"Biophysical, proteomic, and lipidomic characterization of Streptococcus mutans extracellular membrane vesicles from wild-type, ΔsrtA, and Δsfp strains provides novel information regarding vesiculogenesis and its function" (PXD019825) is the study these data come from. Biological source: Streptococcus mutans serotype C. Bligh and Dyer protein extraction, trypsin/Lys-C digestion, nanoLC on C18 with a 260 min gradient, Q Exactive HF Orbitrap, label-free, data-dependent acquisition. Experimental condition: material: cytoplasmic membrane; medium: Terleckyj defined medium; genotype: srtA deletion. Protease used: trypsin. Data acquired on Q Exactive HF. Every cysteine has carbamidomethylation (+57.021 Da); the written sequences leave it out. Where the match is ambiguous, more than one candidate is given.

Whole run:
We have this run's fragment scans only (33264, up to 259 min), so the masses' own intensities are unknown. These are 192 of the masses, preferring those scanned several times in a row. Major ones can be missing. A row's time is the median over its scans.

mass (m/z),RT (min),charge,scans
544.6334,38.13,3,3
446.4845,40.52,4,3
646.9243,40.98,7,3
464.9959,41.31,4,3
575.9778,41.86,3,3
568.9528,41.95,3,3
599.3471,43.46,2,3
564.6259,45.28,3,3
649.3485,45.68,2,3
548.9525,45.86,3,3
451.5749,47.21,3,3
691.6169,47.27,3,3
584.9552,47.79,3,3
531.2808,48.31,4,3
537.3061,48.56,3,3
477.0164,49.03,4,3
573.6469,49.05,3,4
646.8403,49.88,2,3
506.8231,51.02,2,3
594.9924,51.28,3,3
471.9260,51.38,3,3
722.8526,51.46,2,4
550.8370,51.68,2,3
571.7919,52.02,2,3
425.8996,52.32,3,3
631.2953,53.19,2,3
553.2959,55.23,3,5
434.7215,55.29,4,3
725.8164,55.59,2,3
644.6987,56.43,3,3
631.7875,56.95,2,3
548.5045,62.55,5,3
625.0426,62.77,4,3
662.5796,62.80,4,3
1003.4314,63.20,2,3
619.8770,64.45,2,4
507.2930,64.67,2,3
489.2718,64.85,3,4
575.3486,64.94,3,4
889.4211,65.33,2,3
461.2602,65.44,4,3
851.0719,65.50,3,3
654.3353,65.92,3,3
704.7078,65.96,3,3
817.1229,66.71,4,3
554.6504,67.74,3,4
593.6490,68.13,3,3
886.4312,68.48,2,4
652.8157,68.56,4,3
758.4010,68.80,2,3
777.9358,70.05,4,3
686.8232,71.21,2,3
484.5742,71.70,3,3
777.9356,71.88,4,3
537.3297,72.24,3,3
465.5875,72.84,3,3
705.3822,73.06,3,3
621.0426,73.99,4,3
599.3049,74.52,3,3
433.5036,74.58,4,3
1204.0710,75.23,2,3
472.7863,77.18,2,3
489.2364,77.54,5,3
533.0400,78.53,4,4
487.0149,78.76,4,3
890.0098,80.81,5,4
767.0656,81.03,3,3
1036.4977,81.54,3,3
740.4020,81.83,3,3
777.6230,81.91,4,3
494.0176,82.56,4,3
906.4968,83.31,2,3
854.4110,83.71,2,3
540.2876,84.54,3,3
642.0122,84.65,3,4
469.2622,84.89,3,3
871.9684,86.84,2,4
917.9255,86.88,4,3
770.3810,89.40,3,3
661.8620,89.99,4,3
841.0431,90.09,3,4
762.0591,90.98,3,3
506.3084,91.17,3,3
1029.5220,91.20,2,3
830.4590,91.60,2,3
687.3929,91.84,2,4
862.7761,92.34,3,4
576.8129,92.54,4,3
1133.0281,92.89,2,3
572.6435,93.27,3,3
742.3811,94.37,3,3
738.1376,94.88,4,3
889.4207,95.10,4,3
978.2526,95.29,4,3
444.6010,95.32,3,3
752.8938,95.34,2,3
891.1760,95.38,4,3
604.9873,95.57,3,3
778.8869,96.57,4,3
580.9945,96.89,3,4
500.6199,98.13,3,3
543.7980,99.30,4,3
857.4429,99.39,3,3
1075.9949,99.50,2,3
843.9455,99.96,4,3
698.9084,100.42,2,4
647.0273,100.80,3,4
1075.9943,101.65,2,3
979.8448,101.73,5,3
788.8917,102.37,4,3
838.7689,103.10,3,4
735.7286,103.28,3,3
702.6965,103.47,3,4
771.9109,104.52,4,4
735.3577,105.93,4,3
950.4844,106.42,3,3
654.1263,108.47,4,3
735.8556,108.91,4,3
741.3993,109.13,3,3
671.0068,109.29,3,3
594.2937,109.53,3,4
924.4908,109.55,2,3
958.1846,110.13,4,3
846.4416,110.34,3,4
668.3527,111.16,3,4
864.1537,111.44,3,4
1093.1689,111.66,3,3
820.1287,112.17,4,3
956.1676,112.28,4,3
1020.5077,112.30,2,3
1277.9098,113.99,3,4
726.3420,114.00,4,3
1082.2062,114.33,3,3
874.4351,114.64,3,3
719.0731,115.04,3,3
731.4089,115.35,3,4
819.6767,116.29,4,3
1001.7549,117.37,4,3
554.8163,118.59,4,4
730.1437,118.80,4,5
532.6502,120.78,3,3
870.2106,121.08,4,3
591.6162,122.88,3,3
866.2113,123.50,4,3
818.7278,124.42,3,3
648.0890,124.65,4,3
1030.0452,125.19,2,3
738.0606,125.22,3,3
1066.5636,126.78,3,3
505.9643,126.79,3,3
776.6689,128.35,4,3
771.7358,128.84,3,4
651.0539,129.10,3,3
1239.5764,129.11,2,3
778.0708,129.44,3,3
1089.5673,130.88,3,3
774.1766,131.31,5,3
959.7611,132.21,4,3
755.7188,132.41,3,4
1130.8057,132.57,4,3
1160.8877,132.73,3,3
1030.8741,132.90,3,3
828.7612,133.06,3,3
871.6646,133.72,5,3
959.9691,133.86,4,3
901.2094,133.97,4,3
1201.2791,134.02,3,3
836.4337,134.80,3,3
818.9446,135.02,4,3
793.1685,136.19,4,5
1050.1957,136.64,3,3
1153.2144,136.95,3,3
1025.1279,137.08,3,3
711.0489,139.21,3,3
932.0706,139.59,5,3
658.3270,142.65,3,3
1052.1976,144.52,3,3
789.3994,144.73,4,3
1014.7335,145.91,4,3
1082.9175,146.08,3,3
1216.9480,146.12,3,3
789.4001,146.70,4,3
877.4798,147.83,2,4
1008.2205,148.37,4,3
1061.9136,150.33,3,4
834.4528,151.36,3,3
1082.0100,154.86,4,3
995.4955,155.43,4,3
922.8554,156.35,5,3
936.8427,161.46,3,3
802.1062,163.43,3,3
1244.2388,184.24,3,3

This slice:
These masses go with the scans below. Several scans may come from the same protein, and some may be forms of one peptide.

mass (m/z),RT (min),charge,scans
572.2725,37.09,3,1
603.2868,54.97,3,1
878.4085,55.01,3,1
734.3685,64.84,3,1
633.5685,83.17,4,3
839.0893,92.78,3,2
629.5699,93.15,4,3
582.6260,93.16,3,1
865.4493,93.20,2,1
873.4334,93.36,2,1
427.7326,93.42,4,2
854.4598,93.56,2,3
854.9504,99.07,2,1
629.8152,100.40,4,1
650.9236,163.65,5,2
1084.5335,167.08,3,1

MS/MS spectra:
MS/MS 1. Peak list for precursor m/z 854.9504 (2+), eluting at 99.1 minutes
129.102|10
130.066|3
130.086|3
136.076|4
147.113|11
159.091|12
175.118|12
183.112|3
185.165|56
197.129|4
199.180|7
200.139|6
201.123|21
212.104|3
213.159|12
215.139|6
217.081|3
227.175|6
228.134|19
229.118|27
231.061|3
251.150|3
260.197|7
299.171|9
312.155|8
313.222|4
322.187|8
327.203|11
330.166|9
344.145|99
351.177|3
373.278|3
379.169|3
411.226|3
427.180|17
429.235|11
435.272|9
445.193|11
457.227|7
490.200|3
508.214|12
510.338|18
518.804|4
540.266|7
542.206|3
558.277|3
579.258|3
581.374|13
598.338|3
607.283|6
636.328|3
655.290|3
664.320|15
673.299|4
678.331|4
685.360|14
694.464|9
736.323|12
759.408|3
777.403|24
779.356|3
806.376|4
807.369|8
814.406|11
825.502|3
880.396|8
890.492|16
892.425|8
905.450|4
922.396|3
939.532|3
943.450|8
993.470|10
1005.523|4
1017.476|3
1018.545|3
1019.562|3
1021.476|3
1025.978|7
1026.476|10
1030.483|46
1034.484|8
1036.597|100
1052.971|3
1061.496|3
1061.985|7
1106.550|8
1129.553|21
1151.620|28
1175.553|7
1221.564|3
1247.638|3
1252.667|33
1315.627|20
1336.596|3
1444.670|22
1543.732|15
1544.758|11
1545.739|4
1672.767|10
Labelled peaks:
- 147.113: y1 +K
- 260.197: y2 +L
- 373.278: y3 +L
- 510.338: y4 +H
- 581.374: y5 +A
- 694.464: y6 +L
- 825.502: y7 +M
- 939.532: y8 +N
- 1036.597: y9 +P
- 518.804: y9^2+
- 1151.620: y10 +D
- 1252.667: y11 +T
- 229.118: b2 +IN(deam)
- 344.145: b3 +D
- 457.227: b4 +L
- 558.277: b5 +T
- 673.299: b6 +D
- 1336.596: b12
- 129.102: y1-18
- 130.086: y1-17
- 1019.562: y9-17
- 540.266: b5-18
- 655.290: b6-18
- 1544.758: b14-18
- 1545.739: b14-17
- 201.123: a2
- 429.235: a4
- 312.155: internal-DLT-18
- 322.187: internal-LAH
- 330.166: internal-DLT
- 435.272: internal-LAHL
- 445.193: internal-N(deam)DLT
- 664.320: internal-PNMLAH
Possible sequences:
  IN(deam)DLTDPNMLAHLLK (95%)
Protein: Glyceraldehyde-3-phosphate dehydrogenase (gapC, Q8DVV3)

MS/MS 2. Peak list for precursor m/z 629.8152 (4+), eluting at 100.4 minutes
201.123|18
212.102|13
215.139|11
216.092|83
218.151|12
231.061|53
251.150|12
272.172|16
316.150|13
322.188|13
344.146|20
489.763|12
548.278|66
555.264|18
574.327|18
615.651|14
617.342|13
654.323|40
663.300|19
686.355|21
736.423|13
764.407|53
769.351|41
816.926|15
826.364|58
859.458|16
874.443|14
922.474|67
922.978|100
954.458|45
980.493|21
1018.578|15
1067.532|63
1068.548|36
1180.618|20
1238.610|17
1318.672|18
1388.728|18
Compared with scan 1, the neutral mass is about 807.35 Da heavier. Shared peaks include scan 1's b3. Moved by the same mass, divided by the ion's charge: scan 1's y1 to 954.458 (y8 here), y2 to 1067.532 (y9 here), y3 to 1180.618 (y10 here), y5 to 1388.728 (y12 here), y9^2+ to 922.474 (y16^2+ here).
Labelled peaks:
- 548.278: y5
- 663.300: y6 +D
- 826.364: y7 +Y
- 954.458: y8 +K
- 1067.532: y9 +L
- 1180.618: y10 +L
- 1388.728: y12 +AH
- 816.926: y14^2+ +ML
- 922.474: y16^2+ +PN
- 344.146: b3 +IN(deam)D
- 686.355: y12-17^2+
- 201.123: a2
- 316.150: a3
- 322.188: internal-LAH
- 922.978: y16^2+ isotope
Possible sequences:
  IN(deam)DLTDPNMLAHLLKYDSTQGR (75%)
  INDLTDPN(deam)MLAHLLKYDSTQGR (15%)
Protein: Glyceraldehyde-3-phosphate dehydrogenase (gapC, Q8DVV3)

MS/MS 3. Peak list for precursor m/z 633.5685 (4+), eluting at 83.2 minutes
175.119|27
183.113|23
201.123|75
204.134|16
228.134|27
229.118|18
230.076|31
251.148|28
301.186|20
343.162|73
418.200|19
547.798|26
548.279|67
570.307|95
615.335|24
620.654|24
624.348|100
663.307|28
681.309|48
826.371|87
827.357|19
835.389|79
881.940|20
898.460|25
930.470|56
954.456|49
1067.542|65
Labelled peaks:
- 175.119: y1 +R
- 548.279: y5
- 663.307: y6 +D
- 826.371: y7 +Y
- 954.456: y8 +K
- 1067.542: y9 +L
- 881.940: y15^2+
- 930.470: y16^2+ +P
- 620.654: y16^3+
- 228.134: b2 +IN
- 343.162: b3 +D
- 201.123: internal-DL-28
- 229.118: internal-DL
- 230.076: internal-ND
- 251.148: internal-HL
Possible sequences:
  INDLTDPNM(ox)LAHLLKYDSTQGR (90%)
Protein: Glyceraldehyde-3-phosphate dehydrogenase (gapC, Q8DVV3)

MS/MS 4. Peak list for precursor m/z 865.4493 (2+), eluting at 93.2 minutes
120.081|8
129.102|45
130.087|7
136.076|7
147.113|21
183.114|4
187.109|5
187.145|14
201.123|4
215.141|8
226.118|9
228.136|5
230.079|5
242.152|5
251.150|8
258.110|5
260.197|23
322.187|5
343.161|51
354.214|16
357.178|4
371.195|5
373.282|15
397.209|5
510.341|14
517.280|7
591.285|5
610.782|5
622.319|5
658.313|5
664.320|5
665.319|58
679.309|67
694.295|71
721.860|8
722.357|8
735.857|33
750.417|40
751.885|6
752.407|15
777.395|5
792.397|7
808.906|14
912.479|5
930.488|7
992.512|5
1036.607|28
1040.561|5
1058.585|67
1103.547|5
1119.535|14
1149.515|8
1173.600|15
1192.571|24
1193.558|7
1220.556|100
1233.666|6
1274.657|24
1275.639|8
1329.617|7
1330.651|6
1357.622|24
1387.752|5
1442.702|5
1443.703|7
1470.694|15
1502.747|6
Against scan 1, this peptide measures about 21.00 Da heavier. The peaks in common include that scan's y1, y2, y3, y4 and y9. Shifted by that mass: that scan's b6 to 694.295, b12 to 1357.622.
Labelled peaks:
- 147.113: y1 +K
- 260.197: y2 +L
- 373.282: y3 +L
- 510.341: y4 +H
- 1036.607: y9
- 1173.600: y10 +D(na)
- 1274.657: y11 +T
- 1387.752: y12 +L
- 1502.747: y13 +D
- 751.885: y13^2+
- 808.906: y14^2+ +N
- 228.136: b2 +IN
- 343.161: b3 +D
- 694.295: b6 +LTD(na)
- 1149.515: b10
- 1220.556: b11 +A
- 1357.622: b12 +H
- 679.309: b12^2+
- 1470.694: b13 +L
- 735.857: b13^2+
- 792.397: b14^2+ +L
- 129.102: y1-18
- 130.087: y1-17
- 1192.571: a11
- 1329.617: a12
- 1442.702: a13
- 187.145: internal-LT-28
- 215.141: internal-LT
- 230.079: internal-ND
- 251.150: internal-HL
- 322.187: internal-LAH
- 664.320: internal-PNMLAH
- 1443.703: a13 isotope
Possible sequences:
  INDLTDPNMLAHLLK with a sodium ion in place of a proton (+21.982 Da) (unlocalised) (90%)
Protein: Glyceraldehyde-3-phosphate dehydrogenase (gapC, Q8DVV3)

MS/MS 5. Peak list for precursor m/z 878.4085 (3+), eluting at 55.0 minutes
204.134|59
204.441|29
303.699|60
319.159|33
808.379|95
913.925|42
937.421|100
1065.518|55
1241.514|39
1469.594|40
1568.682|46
Labelled peaks:
- 204.134: y2 +GK
- 319.159: y3 +N(deam)
- 808.379: y8
- 937.421: y9 +E
- 1065.518: y10 +K
- 1241.514: b11
- 1568.682: b14 +VEV
Possible sequences:
  YDSTQGRFDGNVEVKEGGFEVN(deam)GK (90%)
Protein: Glyceraldehyde-3-phosphate dehydrogenase (gapC, Q8DVV3)

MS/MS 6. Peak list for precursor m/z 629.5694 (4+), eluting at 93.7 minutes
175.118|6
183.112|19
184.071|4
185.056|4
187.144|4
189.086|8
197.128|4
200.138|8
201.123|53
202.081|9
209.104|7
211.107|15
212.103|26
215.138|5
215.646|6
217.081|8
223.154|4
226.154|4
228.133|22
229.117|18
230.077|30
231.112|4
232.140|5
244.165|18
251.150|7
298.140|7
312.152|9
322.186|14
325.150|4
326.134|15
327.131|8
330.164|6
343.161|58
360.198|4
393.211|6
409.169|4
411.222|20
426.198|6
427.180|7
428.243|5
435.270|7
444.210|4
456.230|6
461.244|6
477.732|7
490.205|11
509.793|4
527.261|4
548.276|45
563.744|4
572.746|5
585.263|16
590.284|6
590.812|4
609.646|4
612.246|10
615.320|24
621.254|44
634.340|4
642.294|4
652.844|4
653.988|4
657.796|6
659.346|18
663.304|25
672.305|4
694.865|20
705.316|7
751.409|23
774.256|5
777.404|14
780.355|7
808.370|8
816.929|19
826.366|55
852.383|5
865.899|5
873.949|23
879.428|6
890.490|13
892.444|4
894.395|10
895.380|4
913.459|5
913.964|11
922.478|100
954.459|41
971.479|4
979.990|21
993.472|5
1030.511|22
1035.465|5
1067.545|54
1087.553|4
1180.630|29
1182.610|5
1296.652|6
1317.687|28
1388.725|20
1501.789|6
Against scan 3, this peptide measures about 16.00 Da lighter. Recurring here: that scan's b2, b3, y1, y5, y6, y7, y8 and y9. Moved by the same mass, divided by the ion's charge: that scan's y15^2+ to 873.949, y16^2+ to 922.478, y16^3+ to 615.320.
Labelled peaks:
- 175.118: y1 +R
- 232.140: y2 +G
- 360.198: y3 +Q
- 461.244: y4 +T
- 548.276: y5 +S
- 663.304: y6 +D
- 826.366: y7 +Y
- 954.459: y8 +K
- 477.732: y8^2+
- 1067.545: y9 +L
- 1180.630: y10 +L
- 590.812: y10^2+
- 1317.687: y11 +H
- 659.346: y11^2+
- 1388.725: y12 +A
- 694.865: y12^2+
- 751.409: y13^2+ +L
- 816.929: y14^2+ +M
- 873.949: y15^2+ +N
- 922.478: y16^2+ +P
- 615.320: y16^3+
- 979.990: y17^2+ +D
- 1030.511: y18^2+ +T
- 228.133: b2 +IN
- 343.161: b3 +D
- 913.964: y16-17^2+
- 971.479: y17-17^2+
- 211.107: b2-17
- 325.150: b3-18
- 326.134: b3-17
- 200.138: a2
- 187.144: internal-LT-28
- 189.086: internal-ST
- 197.128: internal-LT-18
- 201.123: internal-DL-28
- 202.081: internal-ND-28
- 209.104: internal-AH
- 212.103: internal-PN
- 215.138: internal-LT
- 217.081: internal-TD
- 223.154: internal-HL-28
- 229.117: internal-DL
- 230.077: internal-ND
- 251.150: internal-HL
- 312.152: internal-DLT-18
- 322.186: internal-LAH
- 327.131: internal-DPN
- 330.164: internal-DLT
- 435.270: internal-LAHL
- 444.210: internal-NDLT
- 456.230: internal-PNML
- 527.261: internal-PNMLA
Possible sequences:
  INDLTDPNMLAHLLKYDSTQGR (99%)
Protein: Glyceraldehyde-3-phosphate dehydrogenase (gapC, Q8DVV3)

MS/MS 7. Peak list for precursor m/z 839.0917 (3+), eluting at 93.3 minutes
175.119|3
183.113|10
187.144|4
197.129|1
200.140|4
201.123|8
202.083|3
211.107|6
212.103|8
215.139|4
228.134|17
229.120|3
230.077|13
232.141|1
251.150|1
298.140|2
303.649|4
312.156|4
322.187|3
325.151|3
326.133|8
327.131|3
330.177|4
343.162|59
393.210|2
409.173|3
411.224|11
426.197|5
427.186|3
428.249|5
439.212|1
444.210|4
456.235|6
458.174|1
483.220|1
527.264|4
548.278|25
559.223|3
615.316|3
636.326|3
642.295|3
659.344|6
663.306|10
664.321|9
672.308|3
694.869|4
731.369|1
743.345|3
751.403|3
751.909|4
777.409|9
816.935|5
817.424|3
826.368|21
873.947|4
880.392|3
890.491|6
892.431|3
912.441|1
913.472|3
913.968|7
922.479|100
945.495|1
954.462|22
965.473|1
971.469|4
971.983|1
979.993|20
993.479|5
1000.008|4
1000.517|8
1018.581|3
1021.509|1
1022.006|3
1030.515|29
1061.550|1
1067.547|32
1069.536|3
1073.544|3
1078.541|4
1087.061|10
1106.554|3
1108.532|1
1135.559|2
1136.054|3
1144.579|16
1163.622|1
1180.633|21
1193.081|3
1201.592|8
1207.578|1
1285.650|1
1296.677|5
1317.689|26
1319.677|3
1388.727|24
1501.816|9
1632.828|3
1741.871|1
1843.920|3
The same neutral mass as scan 6, in a different charge state and at about the same time. The peaks in common include that scan's y12, y12^2+, y13^2+, y14^2+, y15^2+, y16^2+, y17^2+ and y18^2+.
Labelled peaks:
- 175.119: y1 +R
- 232.141: y2 +G
- 548.278: y5 +STQ
- 663.306: y6 +D
- 826.368: y7 +Y
- 954.462: y8 +K
- 1067.547: y9 +L
- 1180.633: y10 +L
- 1317.689: y11 +H
- 659.344: y11^2+
- 1388.727: y12 +A
- 694.869: y12^2+
- 1501.816: y13 +L
- 751.403: y13^2+
- 816.935: y14^2+ +M
- 873.947: y15^2+ +N
- 922.479: y16^2+ +P
- 979.993: y17^2+ +D
- 1030.515: y18^2+ +T
- 1087.061: y19^2+ +L
- 1144.579: y20^2+ +D
- 1201.592: y21^2+ +N
- 228.134: b2 +IN
- 343.162: b3 +D
- 1078.541: b19^2+
- 913.472: y16-18^2+
- 913.968: y16-17^2+
- 971.469: y17-17^2+
- 1021.509: y18-18^2+
- 1022.006: y18-17^2+
- 1135.559: y20-18^2+
- 1136.054: y20-17^2+
- 1193.081: y21-17^2+
- 211.107: b2-17
- 325.151: b3-18
- 326.133: b3-17
- 1069.536: b19-18^2+
- 200.140: a2
- 187.144: internal-LT-28
- 197.129: internal-LT-18
- 201.123: internal-DL-28
- 202.083: internal-ND-28
- 212.103: internal-PN
- 215.139: internal-LT
- 229.120: internal-DL
- 230.077: internal-ND
- 251.150: internal-HL
- 322.187: internal-LAH
- 327.131: internal-DPN
- 444.210: internal-NDLT
- 458.174: internal-DPNM
- 527.264: internal-PNMLA
- 664.321: internal-PNMLAH
- 751.909: y13^2+ isotope
Possible sequences:
  INDLTDPNMLAHLLKYDSTQGR (99%)
Protein: Glyceraldehyde-3-phosphate dehydrogenase (gapC, Q8DVV3)

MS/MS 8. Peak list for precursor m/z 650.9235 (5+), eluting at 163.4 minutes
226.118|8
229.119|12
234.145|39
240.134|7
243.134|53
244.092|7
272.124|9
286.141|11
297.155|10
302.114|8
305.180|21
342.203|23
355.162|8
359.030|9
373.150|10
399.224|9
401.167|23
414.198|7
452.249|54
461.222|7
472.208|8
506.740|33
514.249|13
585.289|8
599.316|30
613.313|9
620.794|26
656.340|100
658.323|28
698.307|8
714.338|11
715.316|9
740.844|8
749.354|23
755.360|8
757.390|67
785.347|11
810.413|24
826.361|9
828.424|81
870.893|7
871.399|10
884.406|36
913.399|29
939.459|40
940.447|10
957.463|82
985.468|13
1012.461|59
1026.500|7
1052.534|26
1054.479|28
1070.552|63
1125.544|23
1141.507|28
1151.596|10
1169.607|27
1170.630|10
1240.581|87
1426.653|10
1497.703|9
Labelled peaks:
- 234.145: y2 +SK
- 305.180: y3 +A
- 452.249: y4 +F
- 599.316: y5 +F
- 656.340: y6 +G
- 757.390: y7 +T
- 828.424: y8 +A
- 957.463: y9 +E
- 1070.552: y10 +L
- 1169.607: y11 +V
- 658.323: b6
- 755.360: b7 +P
- 884.406: b8 +E
- 1012.461: b9 +Q
- 506.740: b9^2+
- 1125.544: b10 +I
- 1240.581: b11 +D
- 620.794: b11^2+
- 1426.653: b12 +W
- 1497.703: b13 +A
- 749.354: b13^2+
- 870.893: b16^2+ +ADG
- 810.413: y8-18
- 939.459: y9-18
- 940.447: y9-17
- 1052.534: y10-18
- 1151.596: y11-18
- 240.134: b3-18
- 740.844: b13-17^2+
- 229.119: internal-ID
- 243.134: internal-EI
- 244.092: internal-ADG
- 272.124: internal-DGV
- 286.141: internal-GVE
- 302.114: internal-DW
- 342.203: internal-VEI
- 355.162: internal-PEQ
- 373.150: internal-DWA
- 399.224: internal-GVEI
- 401.167: internal-DGVE
- 871.399: b16^2+ isotope
Possible sequences:
  VSAERDPEQIDWAADGVEIVLEATGFFASK (99%)
Protein: Glyceraldehyde-3-phosphate dehydrogenase (gapC, Q8DVV3)

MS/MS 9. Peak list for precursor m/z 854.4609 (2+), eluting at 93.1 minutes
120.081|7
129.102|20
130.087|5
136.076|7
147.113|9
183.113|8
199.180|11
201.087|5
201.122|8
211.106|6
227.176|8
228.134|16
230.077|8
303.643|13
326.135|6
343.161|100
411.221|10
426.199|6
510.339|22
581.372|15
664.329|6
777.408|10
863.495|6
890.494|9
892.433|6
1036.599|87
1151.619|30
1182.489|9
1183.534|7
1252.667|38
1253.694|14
Against scan 1, this peptide measures about 0.98 Da lighter. The peaks in common include that scan's y1, y4, y5, y9, y10 and y11. Shifted by that mass: that scan's b2 to 228.134, b3 to 343.161.
Labelled peaks:
- 147.113: y1 +K
- 510.339: y4 +HLL
- 581.372: y5 +A
- 1036.599: y9
- 1151.619: y10 +D
- 1252.667: y11 +T
- 228.134: b2 +IN
- 343.161: b3 +D
- 129.102: y1-18
- 130.087: y1-17
- 211.106: b2-17
- 326.135: b3-17
- 199.180: internal-LL-28
- 227.176: internal-LL
- 230.077: internal-ND
Possible sequences:
  INDLTDPNMLAHLLK (99%)
Protein: Glyceraldehyde-3-phosphate dehydrogenase (gapC, Q8DVV3)

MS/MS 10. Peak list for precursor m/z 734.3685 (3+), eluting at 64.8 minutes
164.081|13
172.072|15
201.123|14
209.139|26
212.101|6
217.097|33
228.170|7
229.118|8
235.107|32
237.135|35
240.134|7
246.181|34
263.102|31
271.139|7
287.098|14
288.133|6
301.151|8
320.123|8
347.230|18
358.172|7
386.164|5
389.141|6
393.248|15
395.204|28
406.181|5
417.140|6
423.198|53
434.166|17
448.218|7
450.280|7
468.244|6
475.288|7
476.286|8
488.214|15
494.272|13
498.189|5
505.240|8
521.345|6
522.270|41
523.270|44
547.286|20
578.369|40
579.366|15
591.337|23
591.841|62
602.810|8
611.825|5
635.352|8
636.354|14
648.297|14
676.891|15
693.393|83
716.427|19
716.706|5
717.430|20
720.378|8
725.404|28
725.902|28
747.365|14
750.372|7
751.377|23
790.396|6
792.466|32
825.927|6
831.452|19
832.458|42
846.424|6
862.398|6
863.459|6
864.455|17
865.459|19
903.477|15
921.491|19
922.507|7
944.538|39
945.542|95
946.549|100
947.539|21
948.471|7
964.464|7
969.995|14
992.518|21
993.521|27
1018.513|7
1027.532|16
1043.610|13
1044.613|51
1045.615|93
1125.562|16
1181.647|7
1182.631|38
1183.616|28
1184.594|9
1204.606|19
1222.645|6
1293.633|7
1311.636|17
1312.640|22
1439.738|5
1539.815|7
Labelled peaks:
- 246.181: y2 +VK
- 393.248: y3 +F
- 521.345: y4 +K
- 578.369: y5 +G
- 693.393: y6 +N(deam)
- 792.466: y7 +V
- 921.491: y8 +E
- 1182.631: y11 +GGF
- 1311.636: y12 +E
- 1439.738: y13 +K
- 720.378: y13^2+
- 263.102: b2 +FD
- 320.123: b3 +G
- 434.166: b4 +N
- 228.170: y2-18
- 903.477: y8-18
- 1293.633: y12-18
- 825.927: y15-17^2+
- 1018.513: y19-17^2+
- 417.140: b4-17
- 235.107: a2
- 271.139: internal-GNV
- 287.098: internal-DGN
- 301.151: internal-N(deam)GK
- 386.164: internal-DGNV
- 448.218: internal-N(deam)GKF
- 1312.640: y12 isotope
Possible sequences:
  FDGNVEVKEGGFEVN(deam)GKFVK picked at isotope +1 (75%)
Protein: Glyceraldehyde-3-phosphate dehydrogenase (gapC, Q8DVV3), if the peptide is right

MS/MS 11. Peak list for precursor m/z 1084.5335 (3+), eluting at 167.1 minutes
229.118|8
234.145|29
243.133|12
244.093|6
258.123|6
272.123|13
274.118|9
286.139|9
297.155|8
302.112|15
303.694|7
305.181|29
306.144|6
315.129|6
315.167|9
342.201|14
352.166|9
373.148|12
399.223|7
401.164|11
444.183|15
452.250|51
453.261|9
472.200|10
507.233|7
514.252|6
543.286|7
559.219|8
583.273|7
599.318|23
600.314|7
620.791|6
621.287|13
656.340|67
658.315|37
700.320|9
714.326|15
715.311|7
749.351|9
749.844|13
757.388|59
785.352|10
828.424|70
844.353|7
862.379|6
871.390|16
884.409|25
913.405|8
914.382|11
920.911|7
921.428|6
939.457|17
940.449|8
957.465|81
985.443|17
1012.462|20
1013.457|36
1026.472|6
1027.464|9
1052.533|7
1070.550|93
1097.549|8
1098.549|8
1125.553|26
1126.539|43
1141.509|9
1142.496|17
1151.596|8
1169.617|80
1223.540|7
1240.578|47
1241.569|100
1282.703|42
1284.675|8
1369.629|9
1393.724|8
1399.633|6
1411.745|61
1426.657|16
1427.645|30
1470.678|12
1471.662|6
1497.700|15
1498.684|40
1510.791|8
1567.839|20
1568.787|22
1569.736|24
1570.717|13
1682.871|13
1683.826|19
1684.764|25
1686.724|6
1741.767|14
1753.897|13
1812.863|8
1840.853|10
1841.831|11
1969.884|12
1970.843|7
Compared with scan 8, this peptide measures about 1.00 Da heavier. Recurring here: that scan's y4, y5, y6, y7, y8, y9, y10 and y11. Shifted by that mass, divided by the ion's charge: scan 8's b9 to 1013.457, b9^2+ to 507.233, b10 to 1126.539, b11 to 1241.569, b11^2+ to 621.287.
Labelled peaks:
- 234.145: y2 +SK
- 305.181: y3 +A
- 452.250: y4 +F
- 599.318: y5 +F
- 656.340: y6 +G
- 757.388: y7 +T
- 828.424: y8 +A
- 957.465: y9 +E
- 1070.550: y10 +L
- 1169.617: y11 +V
- 1282.703: y12 +I
- 1411.745: y13 +E
- 1567.839: y15 +GV
- 1682.871: y16 +D
- 1753.897: y17 +A
- 543.286: b5
- 658.315: b6 +D
- 884.409: b8 +PE
- 1013.457: b9 +Q(deam)
- 507.233: b9^2+
- 1126.539: b10 +I
- 1241.569: b11 +D
- 621.287: b11^2+
- 1427.645: b12 +W
- 714.326: b12^2+
- 1498.684: b13 +A
- 749.844: b13^2+
- 785.352: b14^2+ +A
- 1741.767: b16 +DG
- 871.390: b16^2+
- 1840.853: b17 +V
- 920.911: b17^2+
- 1969.884: b18 +E
- 985.443: b18^2+
- 939.457: y9-18
- 940.449: y9-17
- 1052.533: y10-18
- 1151.596: y11-18
- 1393.724: y13-18
- 1223.540: b11-18
- 862.379: b16-18^2+
- 1098.549: a10
- 1470.678: a13
- 229.118: internal-ID
- 243.133: internal-Q(deam)I
- 244.093: internal-ADG
- 258.123: internal-WA
- 272.123: internal-DGV
- 274.118: internal-DW-28
- 286.139: internal-GVE
- 302.112: internal-DW
- 306.144: internal-TGF
- 315.129: internal-AADG
- 342.201: internal-VEI
- 352.166: internal-GFF
- 373.148: internal-DWA
- 399.223: internal-GVEI
- 401.164: internal-DGVE
Possible sequences:
  VSAERDPEQ(deam)IDWAADGVEIVLEATGFFASK (98%)
Protein: Glyceraldehyde-3-phosphate dehydrogenase (gapC, Q8DVV3)

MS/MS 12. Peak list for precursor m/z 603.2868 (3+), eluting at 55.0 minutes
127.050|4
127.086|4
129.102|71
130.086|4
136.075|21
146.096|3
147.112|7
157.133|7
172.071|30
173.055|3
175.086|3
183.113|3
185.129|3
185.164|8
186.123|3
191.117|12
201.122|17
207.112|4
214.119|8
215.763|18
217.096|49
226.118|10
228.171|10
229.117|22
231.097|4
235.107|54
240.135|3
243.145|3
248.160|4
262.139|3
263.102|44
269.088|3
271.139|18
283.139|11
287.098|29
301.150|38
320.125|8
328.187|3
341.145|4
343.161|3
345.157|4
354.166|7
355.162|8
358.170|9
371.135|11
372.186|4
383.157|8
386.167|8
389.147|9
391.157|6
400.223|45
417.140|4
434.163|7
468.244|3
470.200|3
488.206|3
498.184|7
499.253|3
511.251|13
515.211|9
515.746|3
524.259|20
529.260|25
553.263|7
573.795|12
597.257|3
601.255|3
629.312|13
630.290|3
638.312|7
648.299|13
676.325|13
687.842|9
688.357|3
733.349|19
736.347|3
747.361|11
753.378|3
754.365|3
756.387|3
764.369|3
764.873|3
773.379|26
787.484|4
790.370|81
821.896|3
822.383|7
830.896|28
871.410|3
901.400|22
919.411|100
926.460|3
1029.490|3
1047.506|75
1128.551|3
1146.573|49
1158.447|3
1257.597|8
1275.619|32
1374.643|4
Labelled peaks:
- 147.112: y1 +K
- 301.150: y3 +N(-nh3)G
- 400.223: y4 +V
- 529.260: y5 +E
- 676.325: y6 +F
- 733.349: y7 +G
- 790.370: y8 +G
- 919.411: y9 +E
- 1047.506: y10 +K
- 524.259: y10^2+
- 1146.573: y11 +V
- 573.795: y11^2+
- 1275.619: y12 +E
- 638.312: y12^2+
- 687.842: y13^2+ +V
- 773.379: y15^2+ +GN
- 830.896: y16^2+ +D
- 263.102: b2 +FD
- 320.125: b3 +G
- 434.163: b4 +N
- 129.102: y1-18
- 130.086: y1-17
- 186.123: y2-18
- 283.139: y3-18
- 511.251: y5-18
- 358.170: y7-18^2+
- 901.400: y9-18
- 1029.490: y10-18
- 515.746: y10-17^2+
- 1257.597: y12-18
- 629.312: y12-18^2+
- 736.347: y14-17^2+
- 764.369: y15-18^2+
- 764.873: y15-17^2+
- 417.140: b4-17
- 235.107: a2
- 172.071: internal-GN
- 173.055: internal-DG
- 201.122: internal-VE-28
- 214.119: internal-NV
- 228.171: internal-VK
- 229.117: internal-VE
- 271.139: internal-GNV
- 287.098: internal-DGN
- 328.187: internal-VEV
- 343.161: internal-NVE
- 372.186: internal-KEGG
- 383.157: internal-EVN(-nh3)G
- 386.167: internal-DGNV
- 391.157: internal-EGGF
Possible sequences:
  FDGNVEVKEGGFEVN(-nh3)GK (75%)
Protein: Glyceraldehyde-3-phosphate dehydrogenase (gapC, Q8DVV3), if the peptide is right

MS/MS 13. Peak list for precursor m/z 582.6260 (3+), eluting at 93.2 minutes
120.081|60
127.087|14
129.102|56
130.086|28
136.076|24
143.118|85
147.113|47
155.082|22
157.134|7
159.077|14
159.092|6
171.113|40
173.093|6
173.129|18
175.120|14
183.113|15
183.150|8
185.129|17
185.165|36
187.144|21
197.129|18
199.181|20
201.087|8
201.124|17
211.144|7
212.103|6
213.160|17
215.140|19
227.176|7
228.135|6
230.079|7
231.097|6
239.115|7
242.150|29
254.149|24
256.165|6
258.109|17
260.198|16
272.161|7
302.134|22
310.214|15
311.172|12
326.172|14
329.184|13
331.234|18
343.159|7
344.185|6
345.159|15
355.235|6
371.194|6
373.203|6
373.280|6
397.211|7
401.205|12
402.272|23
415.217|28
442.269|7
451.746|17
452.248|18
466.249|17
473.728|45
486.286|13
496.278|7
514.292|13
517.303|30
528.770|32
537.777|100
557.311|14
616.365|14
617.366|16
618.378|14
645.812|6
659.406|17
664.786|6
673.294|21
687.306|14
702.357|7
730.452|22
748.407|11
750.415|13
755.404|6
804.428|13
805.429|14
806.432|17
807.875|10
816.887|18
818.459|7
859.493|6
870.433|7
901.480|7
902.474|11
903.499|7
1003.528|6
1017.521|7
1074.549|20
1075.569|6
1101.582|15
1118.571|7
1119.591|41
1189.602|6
Labelled peaks: none
Possible sequences: unidentified

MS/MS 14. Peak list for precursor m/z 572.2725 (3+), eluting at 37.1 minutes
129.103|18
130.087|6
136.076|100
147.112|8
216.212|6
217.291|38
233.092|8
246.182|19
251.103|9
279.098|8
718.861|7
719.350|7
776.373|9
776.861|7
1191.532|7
Labelled peaks:
- 147.112: y1 +K
- 246.182: y2 +V
- 718.861: y13^2+
- 776.373: y14^2+ +D
- 279.098: b2 +YD
- 129.103: y1-18
- 130.087: y1-17
- 251.103: a2
- 136.076: immonium Y
Possible sequences:
  YDSTQGRFDGNVEVK (90%)
Protein: Glyceraldehyde-3-phosphate dehydrogenase (gapC, Q8DVV3)

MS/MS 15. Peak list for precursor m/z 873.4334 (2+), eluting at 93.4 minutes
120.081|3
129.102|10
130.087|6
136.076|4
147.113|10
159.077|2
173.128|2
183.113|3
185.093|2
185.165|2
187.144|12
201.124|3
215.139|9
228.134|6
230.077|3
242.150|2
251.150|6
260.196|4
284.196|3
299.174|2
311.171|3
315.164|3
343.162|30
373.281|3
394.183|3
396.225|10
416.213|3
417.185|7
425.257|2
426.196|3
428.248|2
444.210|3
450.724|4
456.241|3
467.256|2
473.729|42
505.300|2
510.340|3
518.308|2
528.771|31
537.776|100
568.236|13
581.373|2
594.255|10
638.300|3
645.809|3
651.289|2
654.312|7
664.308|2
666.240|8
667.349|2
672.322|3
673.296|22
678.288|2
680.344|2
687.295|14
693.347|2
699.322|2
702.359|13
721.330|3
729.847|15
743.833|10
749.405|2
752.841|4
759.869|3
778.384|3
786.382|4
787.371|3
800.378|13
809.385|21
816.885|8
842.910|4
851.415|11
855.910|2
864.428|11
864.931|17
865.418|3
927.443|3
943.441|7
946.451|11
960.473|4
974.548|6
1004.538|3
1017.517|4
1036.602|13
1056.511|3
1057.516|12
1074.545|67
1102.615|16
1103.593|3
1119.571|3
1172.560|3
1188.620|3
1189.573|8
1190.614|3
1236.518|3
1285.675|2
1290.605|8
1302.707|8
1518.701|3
Labelled peaks: none
Possible sequences: unassigned

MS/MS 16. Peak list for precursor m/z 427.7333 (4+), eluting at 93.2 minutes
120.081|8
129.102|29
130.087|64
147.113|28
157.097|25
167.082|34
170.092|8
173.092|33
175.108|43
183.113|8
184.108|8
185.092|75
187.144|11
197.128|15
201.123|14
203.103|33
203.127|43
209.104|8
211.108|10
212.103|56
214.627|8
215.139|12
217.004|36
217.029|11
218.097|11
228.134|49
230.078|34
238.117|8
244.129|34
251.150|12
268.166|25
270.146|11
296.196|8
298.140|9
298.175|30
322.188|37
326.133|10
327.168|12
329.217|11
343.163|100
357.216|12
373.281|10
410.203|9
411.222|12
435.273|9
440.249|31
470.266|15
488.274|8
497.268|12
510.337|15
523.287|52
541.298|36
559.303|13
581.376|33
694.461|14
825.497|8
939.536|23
Same neutral mass as scan 9, in a different charge state and at about the same time. Recurring here: scan 9's b2, b3, y1, y4 and y5.
Labelled peaks:
- 147.113: y1 +K
- 373.281: y3 +LL
- 187.144: y3^2+
- 510.337: y4 +H
- 581.376: y5 +A
- 694.461: y6 +L
- 825.497: y7 +M
- 939.536: y8 +N
- 228.134: b2 +IN
- 343.163: b3 +D
- 129.102: y1-18
- 130.087: y1-17
- 211.108: b2-17
- 326.133: b3-17
- 322.188: internal-LAH
- 435.273: internal-LAHL
Possible sequences:
  INDLTDPNMLAHLLK (99%)
Protein: Glyceraldehyde-3-phosphate dehydrogenase (gapC, Q8DVV3)

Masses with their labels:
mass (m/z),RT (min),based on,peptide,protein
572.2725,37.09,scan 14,YDSTQGRFDGNVEVK,gapC
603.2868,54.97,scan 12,FDGNVEVKEGGFEVN(-nh3)GK (uncertain),"gapC, if the peptide is right"
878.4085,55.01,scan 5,YDSTQGRFDGNVEVKEGGFEVN(deam)GK,gapC
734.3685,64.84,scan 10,FDGNVEVKEGGFEVN(deam)GKFVK picked at isotope +1 (uncertain),"gapC, if the peptide is right"
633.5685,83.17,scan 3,INDLTDPNM(ox)LAHLLKYDSTQGR,gapC
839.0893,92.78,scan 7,INDLTDPNMLAHLLKYDSTQGR,gapC
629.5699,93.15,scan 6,INDLTDPNMLAHLLKYDSTQGR,gapC
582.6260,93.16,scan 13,not assigned,-
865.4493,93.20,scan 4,INDLTDPNMLAHLLK with a sodium ion in place of a proton (+21.982 Da) (unlocalised),gapC
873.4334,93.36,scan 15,not assigned,-
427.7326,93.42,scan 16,INDLTDPNMLAHLLK,gapC
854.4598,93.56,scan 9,INDLTDPNMLAHLLK,gapC
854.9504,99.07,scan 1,IN(deam)DLTDPNMLAHLLK,gapC
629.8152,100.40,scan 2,IN(deam)DLTDPNMLAHLLKYDSTQGR (site uncertain),gapC
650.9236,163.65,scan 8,VSAERDPEQIDWAADGVEIVLEATGFFASK,gapC
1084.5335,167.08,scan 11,VSAERDPEQ(deam)IDWAADGVEIVLEATGFFASK,gapC

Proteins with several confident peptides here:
- Scans 1, 2, 3, 4, 5, 6, 7, 8, 9, 11, 14 and 16: 5 peptides of Glyceraldehyde-3-phosphate dehydrogenase (gapC, Q8DVV3). These scans cover residues 32-70 and 74-103 of its 337 residues. Scans 10 and 12 may belong here too.